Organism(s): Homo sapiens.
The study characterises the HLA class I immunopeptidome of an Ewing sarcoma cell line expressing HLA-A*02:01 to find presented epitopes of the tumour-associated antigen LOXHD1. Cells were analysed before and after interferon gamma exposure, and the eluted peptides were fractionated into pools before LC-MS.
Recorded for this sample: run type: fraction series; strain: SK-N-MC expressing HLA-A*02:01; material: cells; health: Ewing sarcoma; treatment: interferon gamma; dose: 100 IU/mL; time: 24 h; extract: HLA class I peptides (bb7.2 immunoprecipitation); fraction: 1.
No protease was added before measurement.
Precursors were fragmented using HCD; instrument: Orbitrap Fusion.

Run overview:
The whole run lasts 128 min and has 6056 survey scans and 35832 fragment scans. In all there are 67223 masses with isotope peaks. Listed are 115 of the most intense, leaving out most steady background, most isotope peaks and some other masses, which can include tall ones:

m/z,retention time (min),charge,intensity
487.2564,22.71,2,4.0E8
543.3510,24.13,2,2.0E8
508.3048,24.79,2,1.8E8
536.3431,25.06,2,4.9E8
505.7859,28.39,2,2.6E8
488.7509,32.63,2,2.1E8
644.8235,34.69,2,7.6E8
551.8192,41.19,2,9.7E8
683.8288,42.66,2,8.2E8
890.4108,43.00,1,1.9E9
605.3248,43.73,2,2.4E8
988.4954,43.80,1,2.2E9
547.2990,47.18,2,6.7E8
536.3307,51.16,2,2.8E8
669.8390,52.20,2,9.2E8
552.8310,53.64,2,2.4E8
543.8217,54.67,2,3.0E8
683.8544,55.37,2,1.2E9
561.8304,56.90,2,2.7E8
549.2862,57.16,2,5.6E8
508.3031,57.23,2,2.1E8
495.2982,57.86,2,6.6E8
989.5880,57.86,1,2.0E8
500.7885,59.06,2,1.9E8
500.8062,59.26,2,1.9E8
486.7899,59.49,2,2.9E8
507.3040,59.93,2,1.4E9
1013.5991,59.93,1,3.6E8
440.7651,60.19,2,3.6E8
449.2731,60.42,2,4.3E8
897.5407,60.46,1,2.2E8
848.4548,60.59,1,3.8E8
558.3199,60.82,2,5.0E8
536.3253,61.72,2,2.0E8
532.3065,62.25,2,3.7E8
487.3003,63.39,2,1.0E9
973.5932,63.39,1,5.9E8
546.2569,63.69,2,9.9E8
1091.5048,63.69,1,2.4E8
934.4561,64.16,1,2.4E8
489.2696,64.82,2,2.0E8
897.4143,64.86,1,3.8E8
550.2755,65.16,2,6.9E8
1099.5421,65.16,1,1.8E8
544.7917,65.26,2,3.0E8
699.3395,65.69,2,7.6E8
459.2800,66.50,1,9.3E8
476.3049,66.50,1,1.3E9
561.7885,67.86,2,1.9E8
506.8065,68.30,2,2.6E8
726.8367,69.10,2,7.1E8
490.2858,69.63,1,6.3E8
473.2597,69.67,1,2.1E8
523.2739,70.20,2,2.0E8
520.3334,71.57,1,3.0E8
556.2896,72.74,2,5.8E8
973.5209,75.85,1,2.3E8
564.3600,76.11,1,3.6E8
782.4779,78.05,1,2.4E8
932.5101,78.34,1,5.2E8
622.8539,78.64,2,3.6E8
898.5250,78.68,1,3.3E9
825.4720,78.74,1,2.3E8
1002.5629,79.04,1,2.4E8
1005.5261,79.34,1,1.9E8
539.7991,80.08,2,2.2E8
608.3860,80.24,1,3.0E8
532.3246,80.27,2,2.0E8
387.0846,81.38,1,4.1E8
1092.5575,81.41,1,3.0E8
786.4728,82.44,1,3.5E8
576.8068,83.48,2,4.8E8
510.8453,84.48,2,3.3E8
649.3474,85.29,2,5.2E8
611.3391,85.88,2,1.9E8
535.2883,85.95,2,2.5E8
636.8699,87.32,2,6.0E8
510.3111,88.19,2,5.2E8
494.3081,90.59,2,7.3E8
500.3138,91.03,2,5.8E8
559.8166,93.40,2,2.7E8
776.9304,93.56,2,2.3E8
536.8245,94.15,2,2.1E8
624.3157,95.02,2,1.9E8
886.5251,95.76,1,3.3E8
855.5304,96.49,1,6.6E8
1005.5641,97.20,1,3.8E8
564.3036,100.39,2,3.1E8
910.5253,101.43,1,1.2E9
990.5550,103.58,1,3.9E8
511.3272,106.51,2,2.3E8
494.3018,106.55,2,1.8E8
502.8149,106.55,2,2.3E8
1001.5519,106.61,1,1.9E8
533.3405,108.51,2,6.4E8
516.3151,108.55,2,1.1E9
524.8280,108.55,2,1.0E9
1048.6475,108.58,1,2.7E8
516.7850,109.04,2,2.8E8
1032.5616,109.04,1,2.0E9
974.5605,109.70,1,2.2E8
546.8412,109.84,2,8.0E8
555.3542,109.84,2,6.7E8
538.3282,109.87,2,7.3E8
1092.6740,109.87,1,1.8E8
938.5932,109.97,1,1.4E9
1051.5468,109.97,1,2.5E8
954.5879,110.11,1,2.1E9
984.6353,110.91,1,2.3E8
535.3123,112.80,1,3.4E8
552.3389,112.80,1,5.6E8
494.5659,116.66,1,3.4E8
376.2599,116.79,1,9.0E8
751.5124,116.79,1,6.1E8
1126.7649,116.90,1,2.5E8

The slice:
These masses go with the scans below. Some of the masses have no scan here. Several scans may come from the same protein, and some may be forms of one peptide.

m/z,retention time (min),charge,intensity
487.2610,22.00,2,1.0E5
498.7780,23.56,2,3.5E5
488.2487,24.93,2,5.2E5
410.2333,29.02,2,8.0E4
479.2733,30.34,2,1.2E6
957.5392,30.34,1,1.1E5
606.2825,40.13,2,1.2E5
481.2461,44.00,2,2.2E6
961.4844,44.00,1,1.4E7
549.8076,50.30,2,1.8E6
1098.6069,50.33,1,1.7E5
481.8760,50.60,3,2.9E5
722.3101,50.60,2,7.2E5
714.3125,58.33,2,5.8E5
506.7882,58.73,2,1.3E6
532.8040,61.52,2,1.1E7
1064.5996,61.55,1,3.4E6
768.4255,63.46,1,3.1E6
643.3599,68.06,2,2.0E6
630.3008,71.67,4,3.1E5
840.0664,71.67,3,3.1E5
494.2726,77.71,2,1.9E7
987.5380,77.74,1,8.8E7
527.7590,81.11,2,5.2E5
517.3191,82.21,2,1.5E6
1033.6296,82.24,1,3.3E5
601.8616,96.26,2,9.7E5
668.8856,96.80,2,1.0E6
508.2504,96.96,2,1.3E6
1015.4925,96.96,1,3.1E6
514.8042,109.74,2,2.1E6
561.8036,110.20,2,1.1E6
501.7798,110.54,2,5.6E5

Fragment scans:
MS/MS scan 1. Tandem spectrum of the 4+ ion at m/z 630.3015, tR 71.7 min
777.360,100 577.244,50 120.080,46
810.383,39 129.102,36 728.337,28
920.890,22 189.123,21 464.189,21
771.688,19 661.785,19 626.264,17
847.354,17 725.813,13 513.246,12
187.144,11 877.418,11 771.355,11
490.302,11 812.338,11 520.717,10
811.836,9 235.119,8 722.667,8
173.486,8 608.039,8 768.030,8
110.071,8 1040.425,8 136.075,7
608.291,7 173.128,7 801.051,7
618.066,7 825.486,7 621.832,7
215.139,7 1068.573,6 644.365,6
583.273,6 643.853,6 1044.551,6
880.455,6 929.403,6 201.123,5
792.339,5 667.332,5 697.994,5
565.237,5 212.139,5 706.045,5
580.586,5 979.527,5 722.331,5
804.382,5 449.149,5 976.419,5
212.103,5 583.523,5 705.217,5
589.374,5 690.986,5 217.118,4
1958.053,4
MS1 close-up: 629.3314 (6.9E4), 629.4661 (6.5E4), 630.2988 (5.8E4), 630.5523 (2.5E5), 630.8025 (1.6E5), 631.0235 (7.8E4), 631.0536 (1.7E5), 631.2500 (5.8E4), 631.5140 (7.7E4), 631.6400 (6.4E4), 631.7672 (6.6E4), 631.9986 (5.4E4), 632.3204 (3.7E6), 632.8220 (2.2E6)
Rank 1: KM[Oxidation]WDPHNDPNAQGDAFKTLFVA, 98%
From: U1 small nuclear ribonucleoprotein 70 kDa (SNRNP70, P08621)
Ions assigned: 777.360 -> b20^3 | 577.244 -> b4 | 120.080 -> F immonium | 810.383 -> b21^3 | 728.337 -> b19^3 | 920.890 -> b16^2 | 189.123 -> y2 | 464.189 -> int. DPHN | 661.785 -> b11^2 | 626.264 -> b10^2 | 847.354 -> b15^2 | 725.813 -> b12^2 | 513.246 -> b4-CH4SO | 187.144 -> int. TL-CO | 490.302 -> int. FKTL | 812.338 -> b14^2 iso1 | 520.717 -> b8^2 | 811.836 -> b14^2 | 235.119 -> int. PH | 110.071 -> H immonium | 1040.425 -> b8 | 825.486 -> y7 | 215.139 -> int. TL | 1068.573 -> y10 | 565.237 -> b15^3 | 212.139 -> b2-CH4SO | 449.149 -> int. M[Oxidation]WD | 976.419 -> b17-NH3^2 | 212.103 -> int. PN

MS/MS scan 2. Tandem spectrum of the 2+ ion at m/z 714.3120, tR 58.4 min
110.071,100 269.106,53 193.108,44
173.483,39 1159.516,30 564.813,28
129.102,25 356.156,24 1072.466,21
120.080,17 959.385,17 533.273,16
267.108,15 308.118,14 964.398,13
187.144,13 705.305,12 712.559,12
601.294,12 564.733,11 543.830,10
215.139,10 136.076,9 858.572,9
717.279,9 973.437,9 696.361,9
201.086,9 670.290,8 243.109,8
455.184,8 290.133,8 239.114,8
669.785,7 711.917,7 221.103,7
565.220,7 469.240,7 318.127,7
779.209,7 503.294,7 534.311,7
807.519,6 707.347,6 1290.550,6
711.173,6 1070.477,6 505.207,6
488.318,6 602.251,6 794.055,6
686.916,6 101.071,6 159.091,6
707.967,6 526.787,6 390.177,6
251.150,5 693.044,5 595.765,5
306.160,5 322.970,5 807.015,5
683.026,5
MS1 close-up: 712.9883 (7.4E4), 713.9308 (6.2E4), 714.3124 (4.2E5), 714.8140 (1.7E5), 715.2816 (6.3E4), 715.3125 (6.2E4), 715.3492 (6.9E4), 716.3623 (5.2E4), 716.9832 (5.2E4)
Rank 1: HMWFDNQIHEA, 99%
From: Sodium/potassium-transporting ATPase subunit alpha-1 (ATP1A1, P05023) (or a close relative)
Ions assigned: 110.071 -> H immonium | 269.106 -> b2 | 1159.516 -> y9 | 356.156 -> y3 | 1072.466 -> b8 | 120.080 -> F immonium | 959.385 -> b7 | 267.108 -> int. HE | 705.305 -> precursor-H2O^2 | 717.279 -> b5 | 973.437 -> y8 | 201.086 -> y2-H2O | 670.290 -> b10^2 iso1 | 243.109 -> int. NQ | 455.184 -> b3 | 290.133 -> int. MW-CO | 239.114 -> int. HE-CO | 669.785 -> b10^2 | 469.240 -> y4 | 318.127 -> int. MW | 1290.550 -> y10 | 505.207 -> int. FDNQ | 602.251 -> b4 | 101.071 -> Q immonium | 159.091 -> W immonium | 251.150 -> int. IH

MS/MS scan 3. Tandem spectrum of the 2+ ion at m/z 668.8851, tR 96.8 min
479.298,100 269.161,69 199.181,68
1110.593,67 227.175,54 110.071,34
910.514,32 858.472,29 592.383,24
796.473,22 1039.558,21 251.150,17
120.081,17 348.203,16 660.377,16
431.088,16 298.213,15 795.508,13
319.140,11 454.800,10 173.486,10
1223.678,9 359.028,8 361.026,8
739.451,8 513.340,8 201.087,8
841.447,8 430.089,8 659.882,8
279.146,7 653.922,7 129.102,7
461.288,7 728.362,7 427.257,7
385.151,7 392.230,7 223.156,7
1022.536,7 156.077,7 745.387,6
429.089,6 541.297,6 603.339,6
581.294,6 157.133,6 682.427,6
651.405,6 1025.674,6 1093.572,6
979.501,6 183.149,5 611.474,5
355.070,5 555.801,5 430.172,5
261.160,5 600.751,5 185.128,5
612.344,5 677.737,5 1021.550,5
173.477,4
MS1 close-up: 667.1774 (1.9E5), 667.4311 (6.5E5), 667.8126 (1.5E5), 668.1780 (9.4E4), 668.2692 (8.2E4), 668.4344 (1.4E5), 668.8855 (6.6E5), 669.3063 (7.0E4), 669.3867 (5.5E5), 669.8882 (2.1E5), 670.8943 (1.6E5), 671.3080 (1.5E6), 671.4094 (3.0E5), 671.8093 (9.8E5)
Rank 1: ILAENGFLPIHL, 99%
From: Sodium/potassium-transporting ATPase subunit alpha-1 (ATP1A1, P05023)
Ions assigned: 479.298 -> y4 | 269.161 -> y2 | 199.181 -> a2 | 1110.593 -> y10 | 227.175 -> b2 | 110.071 -> H immonium | 910.514 -> y8 | 858.472 -> b8 | 592.383 -> y5 | 796.473 -> y7 | 1039.558 -> y9 | 251.150 -> y2-H2O | 120.081 -> F immonium | 348.203 -> int. PIH | 660.377 -> precursor-NH3^2 | 298.213 -> b3 | 319.140 -> int. NGF | 1223.678 -> y11 | 739.451 -> y6 | 201.087 -> int. AE | 841.447 -> b8-NH3 | 659.882 -> precursor-H2O^2 | 461.288 -> y4-H2O | 728.362 -> b7-NH3 | 427.257 -> b4 | 1022.536 -> y9-NH3 | 745.387 -> b7 | 541.297 -> b5 | 603.339 -> b11^2 | 581.294 -> b6-NH3 | 157.133 -> int. LA-CO | 1093.572 -> y10-NH3 | 555.801 -> y10^2 | 261.160 -> int. FL | 185.128 -> int. LA | 612.344 -> y11^2 | 1021.550 -> y9-H2O

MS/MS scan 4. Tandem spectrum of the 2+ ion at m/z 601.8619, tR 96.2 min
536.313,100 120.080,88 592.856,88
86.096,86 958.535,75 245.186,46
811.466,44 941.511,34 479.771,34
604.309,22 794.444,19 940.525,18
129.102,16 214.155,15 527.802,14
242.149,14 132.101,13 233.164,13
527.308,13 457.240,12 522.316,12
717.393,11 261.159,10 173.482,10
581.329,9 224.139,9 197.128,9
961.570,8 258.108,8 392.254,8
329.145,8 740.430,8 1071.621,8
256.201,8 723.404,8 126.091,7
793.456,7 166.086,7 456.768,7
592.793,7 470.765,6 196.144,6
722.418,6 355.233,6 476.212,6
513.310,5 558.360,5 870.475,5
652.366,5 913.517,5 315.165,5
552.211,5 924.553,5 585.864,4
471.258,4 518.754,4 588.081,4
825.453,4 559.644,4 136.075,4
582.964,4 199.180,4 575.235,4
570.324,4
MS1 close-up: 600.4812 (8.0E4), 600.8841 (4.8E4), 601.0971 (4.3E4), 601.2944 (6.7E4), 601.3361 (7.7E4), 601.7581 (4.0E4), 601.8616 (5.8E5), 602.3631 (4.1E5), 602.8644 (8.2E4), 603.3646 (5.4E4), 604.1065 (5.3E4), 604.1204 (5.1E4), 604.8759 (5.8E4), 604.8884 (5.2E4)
Rank 1: QLLKDAAAFLL, 99%
From: Clustered mitochondria protein homolog (CLUH, O75153)
Ions assigned: 536.313 -> b10^2 | 120.080 -> F immonium | 592.856 -> precursor-H2O^2 | 86.096 -> L/I immonium | 958.535 -> b9 | 245.186 -> y2 | 811.466 -> b8 | 941.511 -> b9-NH3 | 479.771 -> b9^2 | 794.444 -> b8-NH3 | 940.525 -> b9-H2O | 214.155 -> a2 | 527.802 -> b10-NH3^2 | 242.149 -> b2 | 132.101 -> y1 | 233.164 -> int. FL-CO | 527.308 -> b10-H2O^2 | 261.159 -> int. FL | 581.329 -> b5-NH3 | 224.139 -> b2-H2O | 961.570 -> y9 | 258.108 -> int. DAA | 392.254 -> y3 | 329.145 -> int. DAAA | 740.430 -> b7 | 1071.621 -> b10 | 723.404 -> b7-NH3 | 793.456 -> b8-H2O | 470.765 -> b9-H2O^2 | 722.418 -> b7-H2O | 355.233 -> b3 | 652.366 -> b6-NH3 | 315.165 -> int. KDA | 471.258 -> b9-NH3^2

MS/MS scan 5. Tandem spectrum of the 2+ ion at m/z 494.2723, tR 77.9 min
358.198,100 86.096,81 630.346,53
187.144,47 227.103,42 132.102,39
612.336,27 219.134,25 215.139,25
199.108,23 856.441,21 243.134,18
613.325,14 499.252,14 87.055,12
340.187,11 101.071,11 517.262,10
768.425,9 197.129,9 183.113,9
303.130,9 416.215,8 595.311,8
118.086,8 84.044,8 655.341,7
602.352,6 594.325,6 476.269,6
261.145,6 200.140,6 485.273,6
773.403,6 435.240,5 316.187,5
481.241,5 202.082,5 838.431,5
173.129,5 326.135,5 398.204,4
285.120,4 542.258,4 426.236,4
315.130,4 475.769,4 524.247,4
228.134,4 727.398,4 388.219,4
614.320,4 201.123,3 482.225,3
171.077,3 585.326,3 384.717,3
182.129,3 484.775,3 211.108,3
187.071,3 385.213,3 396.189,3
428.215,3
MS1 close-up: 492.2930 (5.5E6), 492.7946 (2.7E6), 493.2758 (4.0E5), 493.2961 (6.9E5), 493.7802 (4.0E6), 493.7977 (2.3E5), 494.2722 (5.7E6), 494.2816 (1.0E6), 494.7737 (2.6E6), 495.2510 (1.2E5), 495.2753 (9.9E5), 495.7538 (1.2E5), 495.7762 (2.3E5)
Rank 1: TLTSNIPEI, 99%
From: Sodium/potassium-transporting ATPase subunit alpha-1 (ATP1A1, P05023) (or a close relative)
Ions assigned: 358.198 -> y3 | 86.096 -> L/I immonium | 630.346 -> b6 | 187.144 -> a2 | 227.103 -> int. PE | 132.102 -> y1 | 612.336 -> b6-H2O | 215.139 -> b2 | 199.108 -> int. PE-CO | 856.441 -> b8 | 243.134 -> y2-H2O | 613.325 -> b6-NH3 | 499.252 -> b5-H2O | 87.055 -> N immonium | 340.187 -> y3-H2O | 517.262 -> b5 | 197.129 -> b2-H2O | 303.130 -> int. TSN | 416.215 -> int. LTSN | 84.044 -> E-H2O immonium | 602.352 -> a6 | 261.145 -> y2 | 200.140 -> int. NI-CO | 773.403 -> y7 | 316.187 -> b3 | 202.082 -> int. SN | 838.431 -> b8-H2O | 285.120 -> int. TSN-H2O | 228.134 -> int. NI | 727.398 -> b7 | 585.326 -> y5 | 385.213 -> b4-H2O

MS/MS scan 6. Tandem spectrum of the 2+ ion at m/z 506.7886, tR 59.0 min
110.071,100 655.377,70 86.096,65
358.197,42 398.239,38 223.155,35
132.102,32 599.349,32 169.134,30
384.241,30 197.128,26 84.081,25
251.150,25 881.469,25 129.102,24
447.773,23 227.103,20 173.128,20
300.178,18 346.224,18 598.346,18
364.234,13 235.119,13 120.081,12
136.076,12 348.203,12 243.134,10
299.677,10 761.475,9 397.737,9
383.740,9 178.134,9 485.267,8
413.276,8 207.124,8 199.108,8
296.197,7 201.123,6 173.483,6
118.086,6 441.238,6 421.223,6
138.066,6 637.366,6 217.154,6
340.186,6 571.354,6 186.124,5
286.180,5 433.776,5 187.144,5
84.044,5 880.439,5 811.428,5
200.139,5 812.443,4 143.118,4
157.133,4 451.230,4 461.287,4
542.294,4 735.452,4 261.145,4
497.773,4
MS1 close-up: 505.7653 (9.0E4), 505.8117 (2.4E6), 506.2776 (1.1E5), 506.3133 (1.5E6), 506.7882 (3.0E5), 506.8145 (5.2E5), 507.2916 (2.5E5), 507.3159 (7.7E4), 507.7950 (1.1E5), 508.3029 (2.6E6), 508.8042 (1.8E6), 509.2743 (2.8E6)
Rank 1: KAGLDLGPEL, 80%; KQVEGLPEL, 5%
Ions assigned, taking the likeliest candidate: 655.377 -> b7 | 86.096 -> L/I immonium | 358.197 -> y3 | 132.102 -> y1 | 84.081 -> K-NH3 immonium | 881.469 -> b9 | 598.346 -> b6 | 243.134 -> y2-H2O | 299.677 -> b6^2 | 485.267 -> b5 | 441.238 -> b9^2 | 637.366 -> b7-H2O | 340.186 -> y3-H2O | 84.044 -> E-H2O immonium | 200.139 -> b2 | 261.145 -> y2 | 497.773 -> precursor-H2O^2

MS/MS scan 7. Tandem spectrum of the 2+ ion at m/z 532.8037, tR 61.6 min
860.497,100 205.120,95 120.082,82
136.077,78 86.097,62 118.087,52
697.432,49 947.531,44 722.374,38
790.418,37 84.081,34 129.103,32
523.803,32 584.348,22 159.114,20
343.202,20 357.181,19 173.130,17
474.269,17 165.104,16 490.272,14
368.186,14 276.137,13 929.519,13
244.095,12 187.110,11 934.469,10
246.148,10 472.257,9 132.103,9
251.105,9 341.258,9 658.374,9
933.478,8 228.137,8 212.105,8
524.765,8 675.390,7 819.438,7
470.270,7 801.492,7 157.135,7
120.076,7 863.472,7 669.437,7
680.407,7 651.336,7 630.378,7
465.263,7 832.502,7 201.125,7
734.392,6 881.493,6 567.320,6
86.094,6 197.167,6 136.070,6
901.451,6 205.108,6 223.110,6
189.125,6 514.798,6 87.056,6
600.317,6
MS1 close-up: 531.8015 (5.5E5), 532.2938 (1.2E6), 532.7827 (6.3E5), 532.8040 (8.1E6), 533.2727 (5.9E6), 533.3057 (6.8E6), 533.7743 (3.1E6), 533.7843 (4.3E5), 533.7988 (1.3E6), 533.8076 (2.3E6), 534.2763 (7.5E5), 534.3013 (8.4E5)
Rank 1: KVLNELYSV, 99%
From: SLIT-ROBO Rho GTPase-activating protein 2 (SRGAP2, O75044) (or a close relative)
Ions assigned: 860.497 -> b7 | 205.120 -> y2 | 136.077 -> Y immonium | 86.097 -> L/I immonium | 118.087 -> y1 | 697.432 -> b6 | 947.531 -> b8 | 84.081 -> K-NH3 immonium | 523.803 -> precursor-H2O^2 | 584.348 -> b5 | 357.181 -> int. LNE | 474.269 -> b8^2 | 368.186 -> y3 | 929.519 -> b8-H2O | 244.095 -> int. NE | 187.110 -> y2-H2O | 251.105 -> int. YS | 341.258 -> b3 | 228.137 -> int. LN | 819.438 -> y7-H2O | 669.437 -> a6 | 680.407 -> b6-NH3 | 465.263 -> b8-H2O^2 | 832.502 -> a7 | 567.320 -> b5-NH3 | 223.110 -> int. YS-CO | 87.056 -> N immonium

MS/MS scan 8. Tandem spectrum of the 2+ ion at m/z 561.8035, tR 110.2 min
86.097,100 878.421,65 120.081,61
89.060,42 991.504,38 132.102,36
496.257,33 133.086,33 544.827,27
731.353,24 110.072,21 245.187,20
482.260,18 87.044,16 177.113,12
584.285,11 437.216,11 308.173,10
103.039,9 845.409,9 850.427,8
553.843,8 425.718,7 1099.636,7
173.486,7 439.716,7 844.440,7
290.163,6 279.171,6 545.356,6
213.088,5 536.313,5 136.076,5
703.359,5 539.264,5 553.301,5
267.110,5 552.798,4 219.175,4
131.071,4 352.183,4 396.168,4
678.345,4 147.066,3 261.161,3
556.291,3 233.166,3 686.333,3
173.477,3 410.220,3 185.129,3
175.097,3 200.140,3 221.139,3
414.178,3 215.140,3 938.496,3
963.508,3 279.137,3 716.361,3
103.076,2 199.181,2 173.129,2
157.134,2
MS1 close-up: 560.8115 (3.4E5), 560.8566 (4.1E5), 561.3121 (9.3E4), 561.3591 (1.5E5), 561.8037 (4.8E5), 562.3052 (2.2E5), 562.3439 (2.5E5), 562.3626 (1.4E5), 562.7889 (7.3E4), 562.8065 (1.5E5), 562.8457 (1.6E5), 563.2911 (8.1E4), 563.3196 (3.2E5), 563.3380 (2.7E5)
Rank 1: GLHEFFFLL, 90%
From: Integral membrane protein GPR180 (GPR180, Q86V85)
Ions assigned: 86.097 -> L/I immonium | 878.421 -> b7 | 120.081 -> F immonium | 991.504 -> b8 | 132.102 -> y1 | 496.257 -> b8^2 | 731.353 -> b6 | 110.072 -> H immonium | 245.187 -> y2 | 584.285 -> b5 | 437.216 -> b4 | 308.173 -> b3 | 850.427 -> a7 | 439.716 -> b7^2 | 290.163 -> b3-H2O | 703.359 -> a6 | 553.301 -> precursor-H2O^2 iso1 | 267.110 -> int. HE | 552.798 -> precursor-H2O^2 | 396.168 -> int. HEF-H2O | 261.161 -> int. FL | 556.291 -> a5 | 233.166 -> int. FL-CO | 414.178 -> int. HEF | 963.508 -> a8

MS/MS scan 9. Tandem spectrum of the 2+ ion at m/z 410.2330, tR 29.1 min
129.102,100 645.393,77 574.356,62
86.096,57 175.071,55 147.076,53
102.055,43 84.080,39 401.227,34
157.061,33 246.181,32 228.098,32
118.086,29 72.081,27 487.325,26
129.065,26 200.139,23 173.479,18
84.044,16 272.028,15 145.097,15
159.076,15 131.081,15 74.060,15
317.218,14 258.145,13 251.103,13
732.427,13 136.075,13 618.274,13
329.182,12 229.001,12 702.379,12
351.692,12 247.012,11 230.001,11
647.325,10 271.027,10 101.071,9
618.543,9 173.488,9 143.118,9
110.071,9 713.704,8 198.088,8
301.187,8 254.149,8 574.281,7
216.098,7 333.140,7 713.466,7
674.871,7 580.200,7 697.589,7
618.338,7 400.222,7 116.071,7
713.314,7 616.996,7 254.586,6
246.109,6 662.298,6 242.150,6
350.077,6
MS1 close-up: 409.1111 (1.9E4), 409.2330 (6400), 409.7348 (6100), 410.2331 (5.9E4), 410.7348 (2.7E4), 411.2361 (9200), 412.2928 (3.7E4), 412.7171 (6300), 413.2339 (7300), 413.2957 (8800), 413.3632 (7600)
Rank 1: SSASGLAKV, 99%
From: Clustered mitochondria protein homolog (CLUH, O75153)
Ions assigned: 645.393 -> y7 | 574.356 -> y6 | 86.096 -> L/I immonium | 175.071 -> b2 | 147.076 -> a2 | 84.080 -> K-NH3 immonium | 401.227 -> precursor-H2O^2 | 157.061 -> b2-H2O | 246.181 -> y2 | 228.098 -> b3-H2O | 118.086 -> y1 | 72.081 -> V immonium | 487.325 -> y5 | 200.139 -> int. AK | 159.076 -> int. SA | 131.081 -> int. SA-CO | 317.218 -> y3 | 258.145 -> int. SGL | 732.427 -> y8 | 329.182 -> int. ASGL | 702.379 -> b8 | 351.692 -> b8^2 | 198.088 -> int. ASG-H2O | 574.281 -> b7 | 216.098 -> int. ASG | 333.140 -> b4 | 246.109 -> b3 | 242.150 -> int. GLA

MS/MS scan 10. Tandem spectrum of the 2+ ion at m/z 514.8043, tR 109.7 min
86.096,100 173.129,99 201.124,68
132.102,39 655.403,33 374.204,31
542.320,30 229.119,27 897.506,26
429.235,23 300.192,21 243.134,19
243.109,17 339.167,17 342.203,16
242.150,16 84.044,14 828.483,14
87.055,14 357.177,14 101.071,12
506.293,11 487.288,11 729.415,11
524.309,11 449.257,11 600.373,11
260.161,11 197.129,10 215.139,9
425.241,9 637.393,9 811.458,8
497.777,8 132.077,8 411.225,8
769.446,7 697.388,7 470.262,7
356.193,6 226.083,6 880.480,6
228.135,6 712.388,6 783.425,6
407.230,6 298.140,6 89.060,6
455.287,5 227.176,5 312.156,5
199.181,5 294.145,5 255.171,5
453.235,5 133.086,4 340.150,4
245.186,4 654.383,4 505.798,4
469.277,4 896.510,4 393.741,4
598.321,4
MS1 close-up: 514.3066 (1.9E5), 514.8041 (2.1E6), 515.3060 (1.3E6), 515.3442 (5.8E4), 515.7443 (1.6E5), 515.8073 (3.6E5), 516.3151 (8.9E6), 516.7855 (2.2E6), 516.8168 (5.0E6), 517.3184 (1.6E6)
Rank 1: SLVELLNQI, 99%
From: Clustered mitochondria protein homolog (CLUH, O75153)
Ions assigned: 86.096 -> L/I immonium | 173.129 -> a2 | 201.124 -> b2 | 132.102 -> y1 | 655.403 -> b6 | 374.204 -> y3 | 542.320 -> b5 | 229.119 -> int. VE | 897.506 -> b8 | 429.235 -> b4 | 300.192 -> b3 | 243.134 -> y2-NH3 | 243.109 -> int. NQ | 342.203 -> int. LVE | 242.150 -> y2-H2O | 84.044 -> E-H2O immonium | 828.483 -> y7 | 87.055 -> N immonium | 357.177 -> y3-NH3 | 101.071 -> Q immonium | 506.293 -> precursor-NH3^2 | 487.288 -> y4 | 729.415 -> y6 | 524.309 -> b5-H2O | 600.373 -> y5 | 260.161 -> y2 | 637.393 -> b6-H2O | 811.458 -> y7-NH3 | 411.225 -> b4-H2O | 769.446 -> b7 | 470.262 -> y4-NH3 | 356.193 -> y3-H2O | 880.480 -> b8-NH3 | 228.135 -> int. LN | 712.388 -> y6-NH3 | 455.287 -> int. LVEL | 227.176 -> int. LL | 199.181 -> int. LL-CO | 505.798 -> precursor-H2O^2 | 469.277 -> y4-H2O

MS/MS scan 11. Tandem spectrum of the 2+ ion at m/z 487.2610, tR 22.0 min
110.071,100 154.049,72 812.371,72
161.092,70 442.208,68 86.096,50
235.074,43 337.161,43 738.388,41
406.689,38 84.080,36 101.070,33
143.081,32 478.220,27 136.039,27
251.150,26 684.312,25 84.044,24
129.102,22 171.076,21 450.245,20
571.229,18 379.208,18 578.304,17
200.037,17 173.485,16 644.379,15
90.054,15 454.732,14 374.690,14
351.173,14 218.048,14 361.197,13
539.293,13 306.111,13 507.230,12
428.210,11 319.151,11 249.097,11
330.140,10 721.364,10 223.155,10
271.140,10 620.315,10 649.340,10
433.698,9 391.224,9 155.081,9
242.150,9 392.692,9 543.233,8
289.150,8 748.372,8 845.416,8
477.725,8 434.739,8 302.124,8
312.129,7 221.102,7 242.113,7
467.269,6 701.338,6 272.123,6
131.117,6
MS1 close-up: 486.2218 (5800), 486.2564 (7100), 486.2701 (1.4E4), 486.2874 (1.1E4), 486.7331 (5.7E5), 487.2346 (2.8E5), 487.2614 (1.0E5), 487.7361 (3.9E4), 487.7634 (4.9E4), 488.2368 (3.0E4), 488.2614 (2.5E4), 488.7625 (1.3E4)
Rank 1: KM[Oxidation]IAAIHSS, 40%
From: Rho GTPase-activating protein 32 (ARHGAP32, A7KAX9), if the peptide is right
Ions assigned: 110.071 -> H immonium | 86.096 -> L/I immonium | 84.080 -> K-NH3 immonium | 644.379 -> b6 | 330.140 -> y3 | 391.224 -> b7^2 | 845.416 -> y8 | 434.739 -> b8^2 | 312.129 -> y3-H2O
Probable second peptide in the scan: SM[Oxidation]AQHLQAA, charge 2, m/z 486.73; its peaks: 90.054 -> y1 | 161.092 -> y2 | 235.074 -> b2 | 289.150 -> y3 | 306.111 -> b3 | 539.293 -> y5 | 571.229 -> b5 | 684.312 -> b6 | 738.388 -> y7 | 812.371 -> b7

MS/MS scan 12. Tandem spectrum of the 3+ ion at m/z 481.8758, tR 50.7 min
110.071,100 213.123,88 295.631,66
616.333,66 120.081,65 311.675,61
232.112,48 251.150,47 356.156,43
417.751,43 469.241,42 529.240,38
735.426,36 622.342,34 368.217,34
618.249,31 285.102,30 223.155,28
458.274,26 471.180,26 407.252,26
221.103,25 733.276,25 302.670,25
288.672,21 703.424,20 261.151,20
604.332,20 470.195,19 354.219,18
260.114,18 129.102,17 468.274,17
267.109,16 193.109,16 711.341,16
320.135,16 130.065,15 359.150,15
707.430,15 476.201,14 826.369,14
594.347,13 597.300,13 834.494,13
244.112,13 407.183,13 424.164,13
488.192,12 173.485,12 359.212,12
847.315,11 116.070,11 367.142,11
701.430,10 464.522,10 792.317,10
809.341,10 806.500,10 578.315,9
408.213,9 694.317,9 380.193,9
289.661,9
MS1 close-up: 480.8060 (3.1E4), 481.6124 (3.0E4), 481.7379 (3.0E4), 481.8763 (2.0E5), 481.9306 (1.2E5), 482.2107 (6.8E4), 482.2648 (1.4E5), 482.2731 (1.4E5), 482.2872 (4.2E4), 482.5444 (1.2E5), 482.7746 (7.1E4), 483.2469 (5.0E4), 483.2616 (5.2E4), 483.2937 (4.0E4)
Compared with scan 2, the neutral mass is about 16.00 Da heavier. Recurring here: scan 2's y3 and y4. Moved by the same mass: scan 2's b2 to 285.102, b3 to 471.180, b4 to 618.249, b5 to 733.276.
Rank 1: HM[Oxidation]WFDNQIHEA, 99%
From: Sodium/potassium-transporting ATPase subunit alpha-1 (ATP1A1, P05023) (or a close relative)
Ions assigned: 110.071 -> H immonium | 120.081 -> F immonium | 356.156 -> y3 | 469.241 -> y4 | 618.249 -> b4 | 285.102 -> b2 | 471.180 -> b3 | 221.103 -> b2-CH4SO | 733.276 -> b5 | 711.341 -> y6 | 476.201 -> precursor-NH3^3 | 826.369 -> y7 | 597.300 -> y5 | 407.183 -> b3-CH4SO | 424.164 -> b6^2 | 488.192 -> b7^2 | 847.315 -> b6 | 367.142 -> b5^2 | 809.341 -> y7-NH3 | 694.317 -> y6-NH3 | 380.193 -> int. IHE

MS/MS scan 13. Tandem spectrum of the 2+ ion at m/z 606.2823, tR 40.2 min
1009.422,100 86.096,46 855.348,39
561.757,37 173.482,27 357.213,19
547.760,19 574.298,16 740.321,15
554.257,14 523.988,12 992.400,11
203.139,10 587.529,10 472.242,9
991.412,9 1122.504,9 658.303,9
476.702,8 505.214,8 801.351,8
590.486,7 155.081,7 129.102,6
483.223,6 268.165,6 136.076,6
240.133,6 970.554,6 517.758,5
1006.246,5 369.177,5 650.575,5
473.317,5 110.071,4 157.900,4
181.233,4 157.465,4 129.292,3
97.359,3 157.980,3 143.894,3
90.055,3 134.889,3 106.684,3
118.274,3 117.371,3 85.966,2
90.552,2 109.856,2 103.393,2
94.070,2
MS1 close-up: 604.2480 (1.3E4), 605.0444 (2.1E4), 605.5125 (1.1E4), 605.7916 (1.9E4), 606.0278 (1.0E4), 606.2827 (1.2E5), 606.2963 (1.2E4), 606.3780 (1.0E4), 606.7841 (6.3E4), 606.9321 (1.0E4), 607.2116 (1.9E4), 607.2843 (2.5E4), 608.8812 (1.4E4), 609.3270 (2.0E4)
Rank 1: [Gln->pyro-Glu]-QKENAGEDPGLA, 99%
From: Dermcidin (DCD, P81605), a common contaminant
Ions assigned: 1009.422 -> b10 | 86.096 -> L/I immonium | 855.348 -> b8 | 561.757 -> b11^2 | 357.213 -> y4 | 740.321 -> b7 | 554.257 -> b5 | 992.400 -> b10-NH3 | 203.139 -> y2 | 472.242 -> y5 | 991.412 -> b10-H2O | 1122.504 -> b11 | 658.303 -> y7 | 476.702 -> b9^2 | 505.214 -> b10^2 | 155.081 -> int. PG | 483.223 -> b4 | 268.165 -> int. PGL | 240.133 -> b2 | 369.177 -> b3 | 90.055 -> y1

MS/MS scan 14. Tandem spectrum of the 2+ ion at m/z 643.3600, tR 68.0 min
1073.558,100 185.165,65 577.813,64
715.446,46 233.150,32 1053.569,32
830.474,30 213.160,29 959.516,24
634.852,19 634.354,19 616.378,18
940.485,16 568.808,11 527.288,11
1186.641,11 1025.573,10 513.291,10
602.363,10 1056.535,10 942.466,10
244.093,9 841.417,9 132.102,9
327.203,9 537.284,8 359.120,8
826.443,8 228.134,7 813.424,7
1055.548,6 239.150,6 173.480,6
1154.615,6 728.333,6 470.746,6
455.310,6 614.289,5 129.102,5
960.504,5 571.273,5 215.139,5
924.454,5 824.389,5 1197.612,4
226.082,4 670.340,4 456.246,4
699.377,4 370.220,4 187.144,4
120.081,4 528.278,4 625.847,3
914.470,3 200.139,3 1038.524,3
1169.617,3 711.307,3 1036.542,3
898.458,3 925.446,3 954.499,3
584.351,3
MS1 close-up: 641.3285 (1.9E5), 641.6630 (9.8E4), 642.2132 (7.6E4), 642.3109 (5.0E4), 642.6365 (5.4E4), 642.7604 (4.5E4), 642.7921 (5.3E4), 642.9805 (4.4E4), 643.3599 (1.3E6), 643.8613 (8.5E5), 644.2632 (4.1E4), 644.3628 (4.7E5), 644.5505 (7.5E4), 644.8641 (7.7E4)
Rank 1: VLNEDVRNLTL, 99%
From: Rho-associated protein kinase 2 (ROCK2, O75116)
Ions assigned: 1073.558 -> y9 | 185.165 -> a2 | 577.813 -> b10^2 | 715.446 -> y6 | 233.150 -> y2 | 1053.569 -> b9 | 830.474 -> y7 | 213.160 -> b2 | 959.516 -> y8 | 634.852 -> precursor-NH3^2 | 634.354 -> precursor-H2O^2 | 616.378 -> y5 | 940.485 -> b8 | 568.808 -> b10-H2O^2 | 527.288 -> b9^2 | 1186.641 -> y10 | 1025.573 -> a9 | 1056.535 -> y9-NH3 | 244.093 -> int. NE | 132.102 -> y1 | 327.203 -> b3 | 537.284 -> y9^2 | 359.120 -> int. NED | 826.443 -> b7 | 228.134 -> int. LN | 1055.548 -> y9-H2O | 1154.615 -> b10 | 470.746 -> b8^2 | 571.273 -> b5 | 215.139 -> y2-H2O | 226.082 -> int. NE-H2O | 670.340 -> b6 | 456.246 -> b4 | 370.220 -> int. VRN | 528.278 -> y9-H2O^2 | 200.139 -> int. LN-CO | 1169.617 -> y10-NH3 | 1036.542 -> b9-NH3

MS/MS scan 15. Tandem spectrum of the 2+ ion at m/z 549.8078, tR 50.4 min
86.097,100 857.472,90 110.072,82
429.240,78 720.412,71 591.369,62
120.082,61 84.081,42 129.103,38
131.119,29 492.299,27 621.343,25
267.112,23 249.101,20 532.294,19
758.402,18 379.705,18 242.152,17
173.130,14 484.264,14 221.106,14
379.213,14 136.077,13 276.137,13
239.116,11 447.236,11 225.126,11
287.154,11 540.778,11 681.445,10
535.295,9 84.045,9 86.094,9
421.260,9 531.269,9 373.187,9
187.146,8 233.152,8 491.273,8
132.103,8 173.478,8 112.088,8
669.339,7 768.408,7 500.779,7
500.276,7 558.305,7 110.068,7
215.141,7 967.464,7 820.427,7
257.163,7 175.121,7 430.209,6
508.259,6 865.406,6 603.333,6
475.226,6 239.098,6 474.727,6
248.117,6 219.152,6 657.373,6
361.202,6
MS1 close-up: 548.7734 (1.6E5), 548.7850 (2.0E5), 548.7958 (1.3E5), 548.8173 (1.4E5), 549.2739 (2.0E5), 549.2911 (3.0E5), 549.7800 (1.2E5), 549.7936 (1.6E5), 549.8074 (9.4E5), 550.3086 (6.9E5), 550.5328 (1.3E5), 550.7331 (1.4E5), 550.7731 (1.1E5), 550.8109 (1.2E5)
Rank 1: LQHEGIFRV, 90%
From: SLIT-ROBO Rho GTPase-activating protein 2 (SRGAP2, O75044) (or a close relative)
Ions assigned: 86.097 -> L/I immonium | 857.472 -> y7 | 110.072 -> H immonium | 429.240 -> y7^2 | 720.412 -> y6 | 591.369 -> y5 | 120.082 -> F immonium | 267.112 -> int. HE | 249.101 -> int. HE-H2O | 242.152 -> b2 | 484.264 -> y8-H2O^2 | 379.213 -> b3 | 239.116 -> int. HE-CO | 225.126 -> b2-NH3 | 84.045 -> E-H2O immonium | 421.260 -> y3 | 491.273 -> b8^2 | 112.088 -> R-NH3 immonium | 257.163 -> y2-NH3 | 508.259 -> b4 | 361.202 -> b3-H2O

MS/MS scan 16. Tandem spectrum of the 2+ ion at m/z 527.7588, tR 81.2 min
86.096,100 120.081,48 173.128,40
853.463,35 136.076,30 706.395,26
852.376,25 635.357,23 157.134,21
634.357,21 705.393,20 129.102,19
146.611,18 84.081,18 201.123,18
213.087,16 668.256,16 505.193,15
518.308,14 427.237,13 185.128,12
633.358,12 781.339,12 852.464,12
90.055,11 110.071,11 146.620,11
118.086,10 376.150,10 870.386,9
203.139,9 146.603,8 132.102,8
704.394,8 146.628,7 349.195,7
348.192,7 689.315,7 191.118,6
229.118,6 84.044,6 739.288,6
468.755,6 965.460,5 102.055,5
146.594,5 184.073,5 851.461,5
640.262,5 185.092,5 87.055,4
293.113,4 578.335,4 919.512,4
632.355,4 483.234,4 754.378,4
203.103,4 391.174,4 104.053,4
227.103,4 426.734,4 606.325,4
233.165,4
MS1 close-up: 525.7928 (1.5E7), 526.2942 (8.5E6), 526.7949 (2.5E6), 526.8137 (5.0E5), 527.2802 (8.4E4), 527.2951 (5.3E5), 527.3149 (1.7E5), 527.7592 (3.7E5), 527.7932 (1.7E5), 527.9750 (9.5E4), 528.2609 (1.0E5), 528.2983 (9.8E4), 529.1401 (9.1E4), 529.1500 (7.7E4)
Rank 1: ALPDYEYLA, 95%
From: Centriolar satellite-associated tubulin polyglutamylase complex regulator 1 (CSTPP1, Q9H6J7)
Ions assigned: 86.096 -> L/I immonium | 136.076 -> Y immonium | 852.376 -> b7 | 157.134 -> a2 | 668.256 -> int. PDYEY | 505.193 -> int. PDYE | 185.128 -> b2 | 781.339 -> int. PDYEYL | 90.055 -> y1 | 376.150 -> int. PDY | 870.386 -> y7 | 203.139 -> y2 | 348.192 -> y3-H2O | 689.315 -> b6 | 84.044 -> E-H2O immonium | 965.460 -> b8 | 102.055 -> E immonium

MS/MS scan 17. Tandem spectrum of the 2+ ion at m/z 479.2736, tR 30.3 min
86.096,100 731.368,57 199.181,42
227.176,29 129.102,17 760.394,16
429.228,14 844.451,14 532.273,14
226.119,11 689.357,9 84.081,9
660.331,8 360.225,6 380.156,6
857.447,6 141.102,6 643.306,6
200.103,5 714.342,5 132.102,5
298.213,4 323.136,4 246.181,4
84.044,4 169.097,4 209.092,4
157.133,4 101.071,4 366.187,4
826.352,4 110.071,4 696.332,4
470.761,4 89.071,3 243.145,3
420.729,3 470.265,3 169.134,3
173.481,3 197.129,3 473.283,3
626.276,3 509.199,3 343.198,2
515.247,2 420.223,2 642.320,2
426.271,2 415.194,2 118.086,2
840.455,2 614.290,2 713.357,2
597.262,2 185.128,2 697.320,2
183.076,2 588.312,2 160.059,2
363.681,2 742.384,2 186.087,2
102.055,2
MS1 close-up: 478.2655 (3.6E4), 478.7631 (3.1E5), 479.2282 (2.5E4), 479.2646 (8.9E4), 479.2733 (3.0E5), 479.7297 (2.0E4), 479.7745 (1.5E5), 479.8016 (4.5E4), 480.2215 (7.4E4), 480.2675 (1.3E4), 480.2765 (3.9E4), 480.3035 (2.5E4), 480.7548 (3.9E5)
Rank 1: ILAQGDNKV, 99%
From: DNA-directed RNA polymerase III subunit RPC2 (POLR3B, Q9NW08)
Ions assigned: 86.096 -> L/I immonium | 731.368 -> y7 | 199.181 -> a2 | 227.176 -> b2 | 844.451 -> y8 | 532.273 -> y5 | 84.081 -> K-NH3 immonium | 660.331 -> y6 | 360.225 -> y3 | 643.306 -> y6-NH3 | 200.103 -> int. AQ | 714.342 -> y7-NH3 | 298.213 -> b3 | 246.181 -> y2 | 84.044 -> Q-NH3 immonium | 157.133 -> int. LA-CO | 101.071 -> Q immonium | 366.187 -> y7^2 | 470.761 -> precursor-NH3^2 | 243.145 -> int. NK | 420.729 -> b8^2 | 470.265 -> precursor-H2O^2 | 343.198 -> y3-NH3 | 515.247 -> y5-NH3 | 642.320 -> y6-H2O | 426.271 -> b4 | 415.194 -> int. GDNK | 118.086 -> y1 | 840.455 -> b8 | 713.357 -> y7-H2O | 185.128 -> int. LA | 186.087 -> int. QG

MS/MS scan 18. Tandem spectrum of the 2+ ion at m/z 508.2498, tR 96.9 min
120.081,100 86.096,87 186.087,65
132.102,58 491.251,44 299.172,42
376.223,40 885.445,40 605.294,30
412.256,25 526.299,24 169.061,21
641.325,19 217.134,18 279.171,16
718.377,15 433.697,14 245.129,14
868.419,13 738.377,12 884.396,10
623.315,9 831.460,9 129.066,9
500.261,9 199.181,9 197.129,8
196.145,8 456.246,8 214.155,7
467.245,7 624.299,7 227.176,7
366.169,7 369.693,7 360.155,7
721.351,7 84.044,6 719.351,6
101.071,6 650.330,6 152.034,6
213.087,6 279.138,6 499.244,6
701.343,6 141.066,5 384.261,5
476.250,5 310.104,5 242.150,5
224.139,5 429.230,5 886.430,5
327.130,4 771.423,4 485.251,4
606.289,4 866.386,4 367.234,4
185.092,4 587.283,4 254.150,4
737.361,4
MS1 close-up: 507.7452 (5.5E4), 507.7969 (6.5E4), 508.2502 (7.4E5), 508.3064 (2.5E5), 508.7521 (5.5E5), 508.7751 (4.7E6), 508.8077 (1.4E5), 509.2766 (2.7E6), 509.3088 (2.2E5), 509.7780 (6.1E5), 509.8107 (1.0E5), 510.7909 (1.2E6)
Rank 1: QLFGGFSM[Oxidation]L, 95%
From: Sodium/potassium-transporting ATPase subunit alpha-1 (ATP1A1, P05023)
Ions assigned: 120.081 -> F immonium | 86.096 -> L/I immonium | 132.102 -> y1 | 884.396 -> b8 | 214.155 -> a2 | 366.169 -> y3 | 84.044 -> Q-NH3 immonium | 719.351 -> b7-H2O | 101.071 -> a1 | 650.330 -> b6 | 279.138 -> y2 | 499.244 -> precursor-H2O^2 | 476.250 -> precursor-CH4SO^2 | 242.150 -> b2 | 224.139 -> b2-H2O | 485.251 -> b5-H2O | 866.386 -> b8-H2O | 737.361 -> b7
Probable second peptide in the scan: GQLLNDPFL, charge 2, m/z 508.77; its peaks: 186.087 -> b2 | 279.171 -> y2 | 299.172 -> b3 | 376.223 -> y3 | 412.256 -> b4 | 491.251 -> y4 | 526.299 -> b5 | 605.294 -> y5 | 641.325 -> b6 | 718.377 -> y6 | 738.377 -> b7 | 831.460 -> y7 | 885.445 -> b8

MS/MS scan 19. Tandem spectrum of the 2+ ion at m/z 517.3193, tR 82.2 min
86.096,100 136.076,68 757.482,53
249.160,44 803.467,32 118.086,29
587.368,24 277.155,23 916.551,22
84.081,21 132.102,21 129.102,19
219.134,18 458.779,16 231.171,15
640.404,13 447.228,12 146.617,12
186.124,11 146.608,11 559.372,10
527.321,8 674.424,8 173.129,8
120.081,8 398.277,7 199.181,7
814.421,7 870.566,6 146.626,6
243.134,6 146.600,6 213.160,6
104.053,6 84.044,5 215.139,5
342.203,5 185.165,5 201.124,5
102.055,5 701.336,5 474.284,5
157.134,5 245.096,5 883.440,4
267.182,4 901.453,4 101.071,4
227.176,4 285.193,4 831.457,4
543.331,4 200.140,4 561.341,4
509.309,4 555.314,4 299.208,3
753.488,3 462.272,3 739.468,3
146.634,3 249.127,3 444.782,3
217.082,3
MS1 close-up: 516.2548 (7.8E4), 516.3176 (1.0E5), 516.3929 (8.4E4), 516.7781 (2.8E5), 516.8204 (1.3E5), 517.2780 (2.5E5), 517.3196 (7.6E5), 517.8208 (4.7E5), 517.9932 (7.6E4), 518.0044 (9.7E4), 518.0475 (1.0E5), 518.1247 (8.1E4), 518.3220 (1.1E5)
Rank 1: YLGKVLELV, 99%
From: Clustered mitochondria protein homolog (CLUH, O75153)
Ions assigned: 86.096 -> L/I immonium | 136.076 -> Y immonium | 757.482 -> y7 | 249.160 -> a2 | 803.467 -> b7 | 118.086 -> y1 | 277.155 -> b2 | 916.551 -> b8 | 84.081 -> K-NH3 immonium | 458.779 -> b8^2 | 231.171 -> y2 | 186.124 -> int. GK | 674.424 -> b6 | 398.277 -> int. LGKV | 870.566 -> y8 | 243.134 -> int. LE | 213.160 -> y2-H2O | 84.044 -> E-H2O immonium | 215.139 -> int. LE-CO | 342.203 -> y3-H2O | 102.055 -> E immonium | 285.193 -> int. GKV | 543.331 -> b5-H2O | 561.341 -> b5 | 299.208 -> int. LGK | 462.272 -> b4 | 739.468 -> y7-H2O

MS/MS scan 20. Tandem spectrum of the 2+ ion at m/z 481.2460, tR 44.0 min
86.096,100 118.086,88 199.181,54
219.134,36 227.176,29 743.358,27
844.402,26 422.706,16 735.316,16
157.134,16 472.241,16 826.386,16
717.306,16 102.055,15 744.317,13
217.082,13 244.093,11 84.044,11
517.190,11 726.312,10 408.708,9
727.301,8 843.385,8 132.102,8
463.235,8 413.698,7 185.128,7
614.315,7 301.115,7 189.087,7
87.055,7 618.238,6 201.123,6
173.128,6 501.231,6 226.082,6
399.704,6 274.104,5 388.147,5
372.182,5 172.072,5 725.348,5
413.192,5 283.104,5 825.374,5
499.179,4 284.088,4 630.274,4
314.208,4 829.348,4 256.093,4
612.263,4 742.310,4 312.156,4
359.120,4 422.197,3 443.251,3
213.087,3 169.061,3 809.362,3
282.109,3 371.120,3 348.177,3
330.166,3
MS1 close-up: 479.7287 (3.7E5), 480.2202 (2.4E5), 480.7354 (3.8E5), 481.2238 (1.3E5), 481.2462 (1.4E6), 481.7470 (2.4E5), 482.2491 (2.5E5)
Rank 1: IISEGNETV, 99%
From: Sodium/potassium-transporting ATPase subunit alpha-1 (ATP1A1, P05023) (or a close relative)
Ions assigned: 86.096 -> L/I immonium | 118.086 -> y1 | 199.181 -> a2 | 219.134 -> y2 | 227.176 -> b2 | 743.358 -> b7 | 844.402 -> b8 | 735.316 -> y7 | 472.241 -> precursor-H2O^2 | 717.306 -> y7-H2O | 102.055 -> E immonium | 217.082 -> int. SE | 244.093 -> int. NE | 84.044 -> E-H2O immonium | 614.315 -> b6 | 301.115 -> int. EGN | 189.087 -> int. SE-CO | 87.055 -> N immonium | 201.123 -> y2-H2O | 501.231 -> y5-H2O | 226.082 -> int. NE-H2O | 274.104 -> int. SEG | 388.147 -> int. SEGN | 172.072 -> int. GN | 725.348 -> b7-H2O | 283.104 -> int. EGN-H2O | 630.274 -> y6-H2O | 314.208 -> b3 | 256.093 -> int. SEG-H2O | 443.251 -> b4 | 348.177 -> y3 | 330.166 -> y3-H2O

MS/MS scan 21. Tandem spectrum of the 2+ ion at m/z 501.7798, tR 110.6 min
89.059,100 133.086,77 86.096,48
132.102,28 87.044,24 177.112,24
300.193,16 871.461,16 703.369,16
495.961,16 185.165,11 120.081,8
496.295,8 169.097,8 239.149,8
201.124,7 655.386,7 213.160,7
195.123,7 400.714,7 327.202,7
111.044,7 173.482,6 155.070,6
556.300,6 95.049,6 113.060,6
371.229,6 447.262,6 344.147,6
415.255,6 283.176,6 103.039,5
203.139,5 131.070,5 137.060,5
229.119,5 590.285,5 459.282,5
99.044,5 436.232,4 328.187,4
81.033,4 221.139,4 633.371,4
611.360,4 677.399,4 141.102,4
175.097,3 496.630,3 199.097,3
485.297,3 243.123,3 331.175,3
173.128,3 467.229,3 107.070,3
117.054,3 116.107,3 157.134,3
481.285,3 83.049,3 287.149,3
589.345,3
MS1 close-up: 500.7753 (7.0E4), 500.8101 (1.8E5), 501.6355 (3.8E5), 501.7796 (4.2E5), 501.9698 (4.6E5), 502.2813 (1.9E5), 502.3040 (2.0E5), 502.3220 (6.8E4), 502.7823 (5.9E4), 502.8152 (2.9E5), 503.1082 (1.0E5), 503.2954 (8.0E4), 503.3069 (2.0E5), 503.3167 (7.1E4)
Rank 1: VLDLDFPAL, 99%
From: Rho-associated protein kinase 2 (ROCK2, O75116)
Ions assigned: 86.096 -> L/I immonium | 132.102 -> y1 | 300.193 -> y3 | 871.461 -> b8 | 703.369 -> b6 | 185.165 -> a2 | 120.081 -> F immonium | 213.160 -> b2 | 556.300 -> b5 | 447.262 -> y4 | 344.147 -> int. DLD | 203.139 -> y2 | 328.187 -> b3

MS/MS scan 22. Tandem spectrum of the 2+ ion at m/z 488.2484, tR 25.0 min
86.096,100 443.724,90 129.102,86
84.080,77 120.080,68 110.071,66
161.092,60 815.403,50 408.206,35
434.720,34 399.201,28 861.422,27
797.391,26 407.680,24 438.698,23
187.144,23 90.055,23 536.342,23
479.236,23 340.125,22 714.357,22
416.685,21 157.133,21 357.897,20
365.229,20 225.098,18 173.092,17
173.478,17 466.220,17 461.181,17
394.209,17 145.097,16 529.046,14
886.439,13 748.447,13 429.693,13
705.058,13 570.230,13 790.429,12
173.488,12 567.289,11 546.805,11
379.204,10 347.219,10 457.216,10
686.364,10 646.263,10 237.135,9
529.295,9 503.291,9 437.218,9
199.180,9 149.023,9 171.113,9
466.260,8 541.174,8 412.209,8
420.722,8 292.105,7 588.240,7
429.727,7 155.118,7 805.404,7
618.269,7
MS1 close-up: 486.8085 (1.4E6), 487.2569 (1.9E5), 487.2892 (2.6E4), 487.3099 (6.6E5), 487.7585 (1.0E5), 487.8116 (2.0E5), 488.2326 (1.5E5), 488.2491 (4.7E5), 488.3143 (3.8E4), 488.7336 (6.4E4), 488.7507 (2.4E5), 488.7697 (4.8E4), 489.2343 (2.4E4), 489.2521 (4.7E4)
Rank 1: KVHSDFTAA, 99%
From: Clustered mitochondria protein homolog (CLUH, O75153)
Ions assigned: 443.724 -> b8^2 | 84.080 -> K-NH3 immonium | 120.080 -> F immonium | 110.071 -> H immonium | 161.092 -> y2 | 815.403 -> b7 | 408.206 -> b7^2 | 434.720 -> b8-H2O^2 | 399.201 -> b7-H2O^2 | 797.391 -> b7-H2O | 90.055 -> y1 | 340.125 -> int. HSD | 714.357 -> b6 | 365.229 -> b3 | 225.098 -> int. HS | 173.092 -> int. TA | 145.097 -> int. TA-CO | 886.439 -> b8 | 567.289 -> b5 | 347.219 -> b3-H2O | 686.364 -> a6 | 237.135 -> int. VH

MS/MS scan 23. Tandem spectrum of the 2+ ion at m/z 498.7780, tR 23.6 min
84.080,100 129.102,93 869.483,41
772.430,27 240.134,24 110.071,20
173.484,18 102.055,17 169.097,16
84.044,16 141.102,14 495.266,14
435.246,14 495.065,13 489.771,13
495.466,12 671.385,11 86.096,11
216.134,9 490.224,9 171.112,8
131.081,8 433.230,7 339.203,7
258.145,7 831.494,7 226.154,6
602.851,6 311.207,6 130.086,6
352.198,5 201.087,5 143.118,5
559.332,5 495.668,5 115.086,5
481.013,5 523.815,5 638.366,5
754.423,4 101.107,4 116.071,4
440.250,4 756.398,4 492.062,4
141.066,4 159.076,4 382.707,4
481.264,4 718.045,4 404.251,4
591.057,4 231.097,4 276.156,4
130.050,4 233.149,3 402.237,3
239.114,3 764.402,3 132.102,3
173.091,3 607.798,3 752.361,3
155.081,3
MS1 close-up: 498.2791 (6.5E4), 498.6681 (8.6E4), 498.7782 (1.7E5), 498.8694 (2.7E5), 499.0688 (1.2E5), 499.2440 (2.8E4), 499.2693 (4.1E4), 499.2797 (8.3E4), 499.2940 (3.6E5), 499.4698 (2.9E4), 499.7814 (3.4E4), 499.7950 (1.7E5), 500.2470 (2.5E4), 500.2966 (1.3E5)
Rank 1: no reliable match

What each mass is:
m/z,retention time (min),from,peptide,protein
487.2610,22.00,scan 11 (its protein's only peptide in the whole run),KM[Oxidation]IAAIHSS (only a guess),"ARHGAP32, if the peptide is right (rests on one peptide)"
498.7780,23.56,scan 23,unknown,-
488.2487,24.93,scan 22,KVHSDFTAA,CLUH
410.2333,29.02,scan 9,SSASGLAKV,CLUH
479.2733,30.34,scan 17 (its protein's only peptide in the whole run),ILAQGDNKV,POLR3B (rests on one peptide)
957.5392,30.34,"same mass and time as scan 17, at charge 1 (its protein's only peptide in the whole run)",ILAQGDNKV,POLR3B (rests on one peptide)
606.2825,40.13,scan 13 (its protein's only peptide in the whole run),[Gln->pyro-Glu]-QKENAGEDPGLA,"DCD, a contaminant (rests on one peptide)"
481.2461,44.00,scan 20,IISEGNETV,ATP1A1 (or a close relative)
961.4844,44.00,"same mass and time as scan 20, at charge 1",IISEGNETV,ATP1A1 (or a close relative)
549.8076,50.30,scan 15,LQHEGIFRV,SRGAP2 (or a close relative)
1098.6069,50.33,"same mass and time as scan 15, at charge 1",LQHEGIFRV,SRGAP2 (or a close relative)
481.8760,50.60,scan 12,HM[Oxidation]WFDNQIHEA,ATP1A1 (or a close relative)
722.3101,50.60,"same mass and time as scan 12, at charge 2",HM[Oxidation]WFDNQIHEA,ATP1A1 (or a close relative)
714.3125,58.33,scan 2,HMWFDNQIHEA,ATP1A1 (or a close relative)
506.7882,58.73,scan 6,KAGLDLGPEL (uncertain),-
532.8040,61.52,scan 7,KVLNELYSV,SRGAP2 (or a close relative)
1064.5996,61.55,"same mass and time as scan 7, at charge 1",KVLNELYSV,SRGAP2 (or a close relative)
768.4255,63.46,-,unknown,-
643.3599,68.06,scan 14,VLNEDVRNLTL,ROCK2
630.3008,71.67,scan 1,KM[Oxidation]WDPHNDPNAQGDAFKTLFVA,SNRNP70
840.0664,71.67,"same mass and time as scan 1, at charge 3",KM[Oxidation]WDPHNDPNAQGDAFKTLFVA,SNRNP70
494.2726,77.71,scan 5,TLTSNIPEI,ATP1A1 (or a close relative)
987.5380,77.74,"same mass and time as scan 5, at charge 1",TLTSNIPEI,ATP1A1 (or a close relative)
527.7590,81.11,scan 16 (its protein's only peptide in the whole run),ALPDYEYLA,CSTPP1 (rests on one peptide)
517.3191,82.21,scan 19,YLGKVLELV,CLUH
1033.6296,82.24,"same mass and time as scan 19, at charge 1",YLGKVLELV,CLUH
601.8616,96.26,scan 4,QLLKDAAAFLL,CLUH
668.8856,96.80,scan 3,ILAENGFLPIHL,ATP1A1
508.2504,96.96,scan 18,QLFGGFSM[Oxidation]L,ATP1A1
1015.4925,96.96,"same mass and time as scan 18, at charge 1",QLFGGFSM[Oxidation]L,ATP1A1
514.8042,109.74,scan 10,SLVELLNQI,CLUH
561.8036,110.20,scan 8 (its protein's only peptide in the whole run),GLHEFFFLL,GPR180 (rests on one peptide)
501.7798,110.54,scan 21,VLDLDFPAL,ROCK2

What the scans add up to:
- Scans 2, 3, 5, 12, 18 and 20: 5 peptides of Sodium/potassium-transporting ATPase subunit alpha-1 (ATP1A1, P05023). These scans cover residues 95-103, 390-400, 633-641, 779-787 and 872-883 of its 1023 residues. 3 of the peptides could also come from a close relative.
- Scans 4, 9, 10, 19 and 22: 5 peptides of Clustered mitochondria protein homolog (CLUH, O75153). These scans cover residues 281-289, 384-392, 669-677, 741-751 and 788-796 of its 1309 residues.
- Scans 7 and 15: 2 peptides of SLIT-ROBO Rho GTPase-activating protein 2 (SRGAP2, O75044). These scans cover residues 155-163 and 520-528 of its 1071 residues. Each could also come from a close relative.
- Scans 14 and 21: 2 peptides of Rho-associated protein kinase 2 (ROCK2, O75116). These scans cover residues 54-62 and 784-794 of its 1388 residues.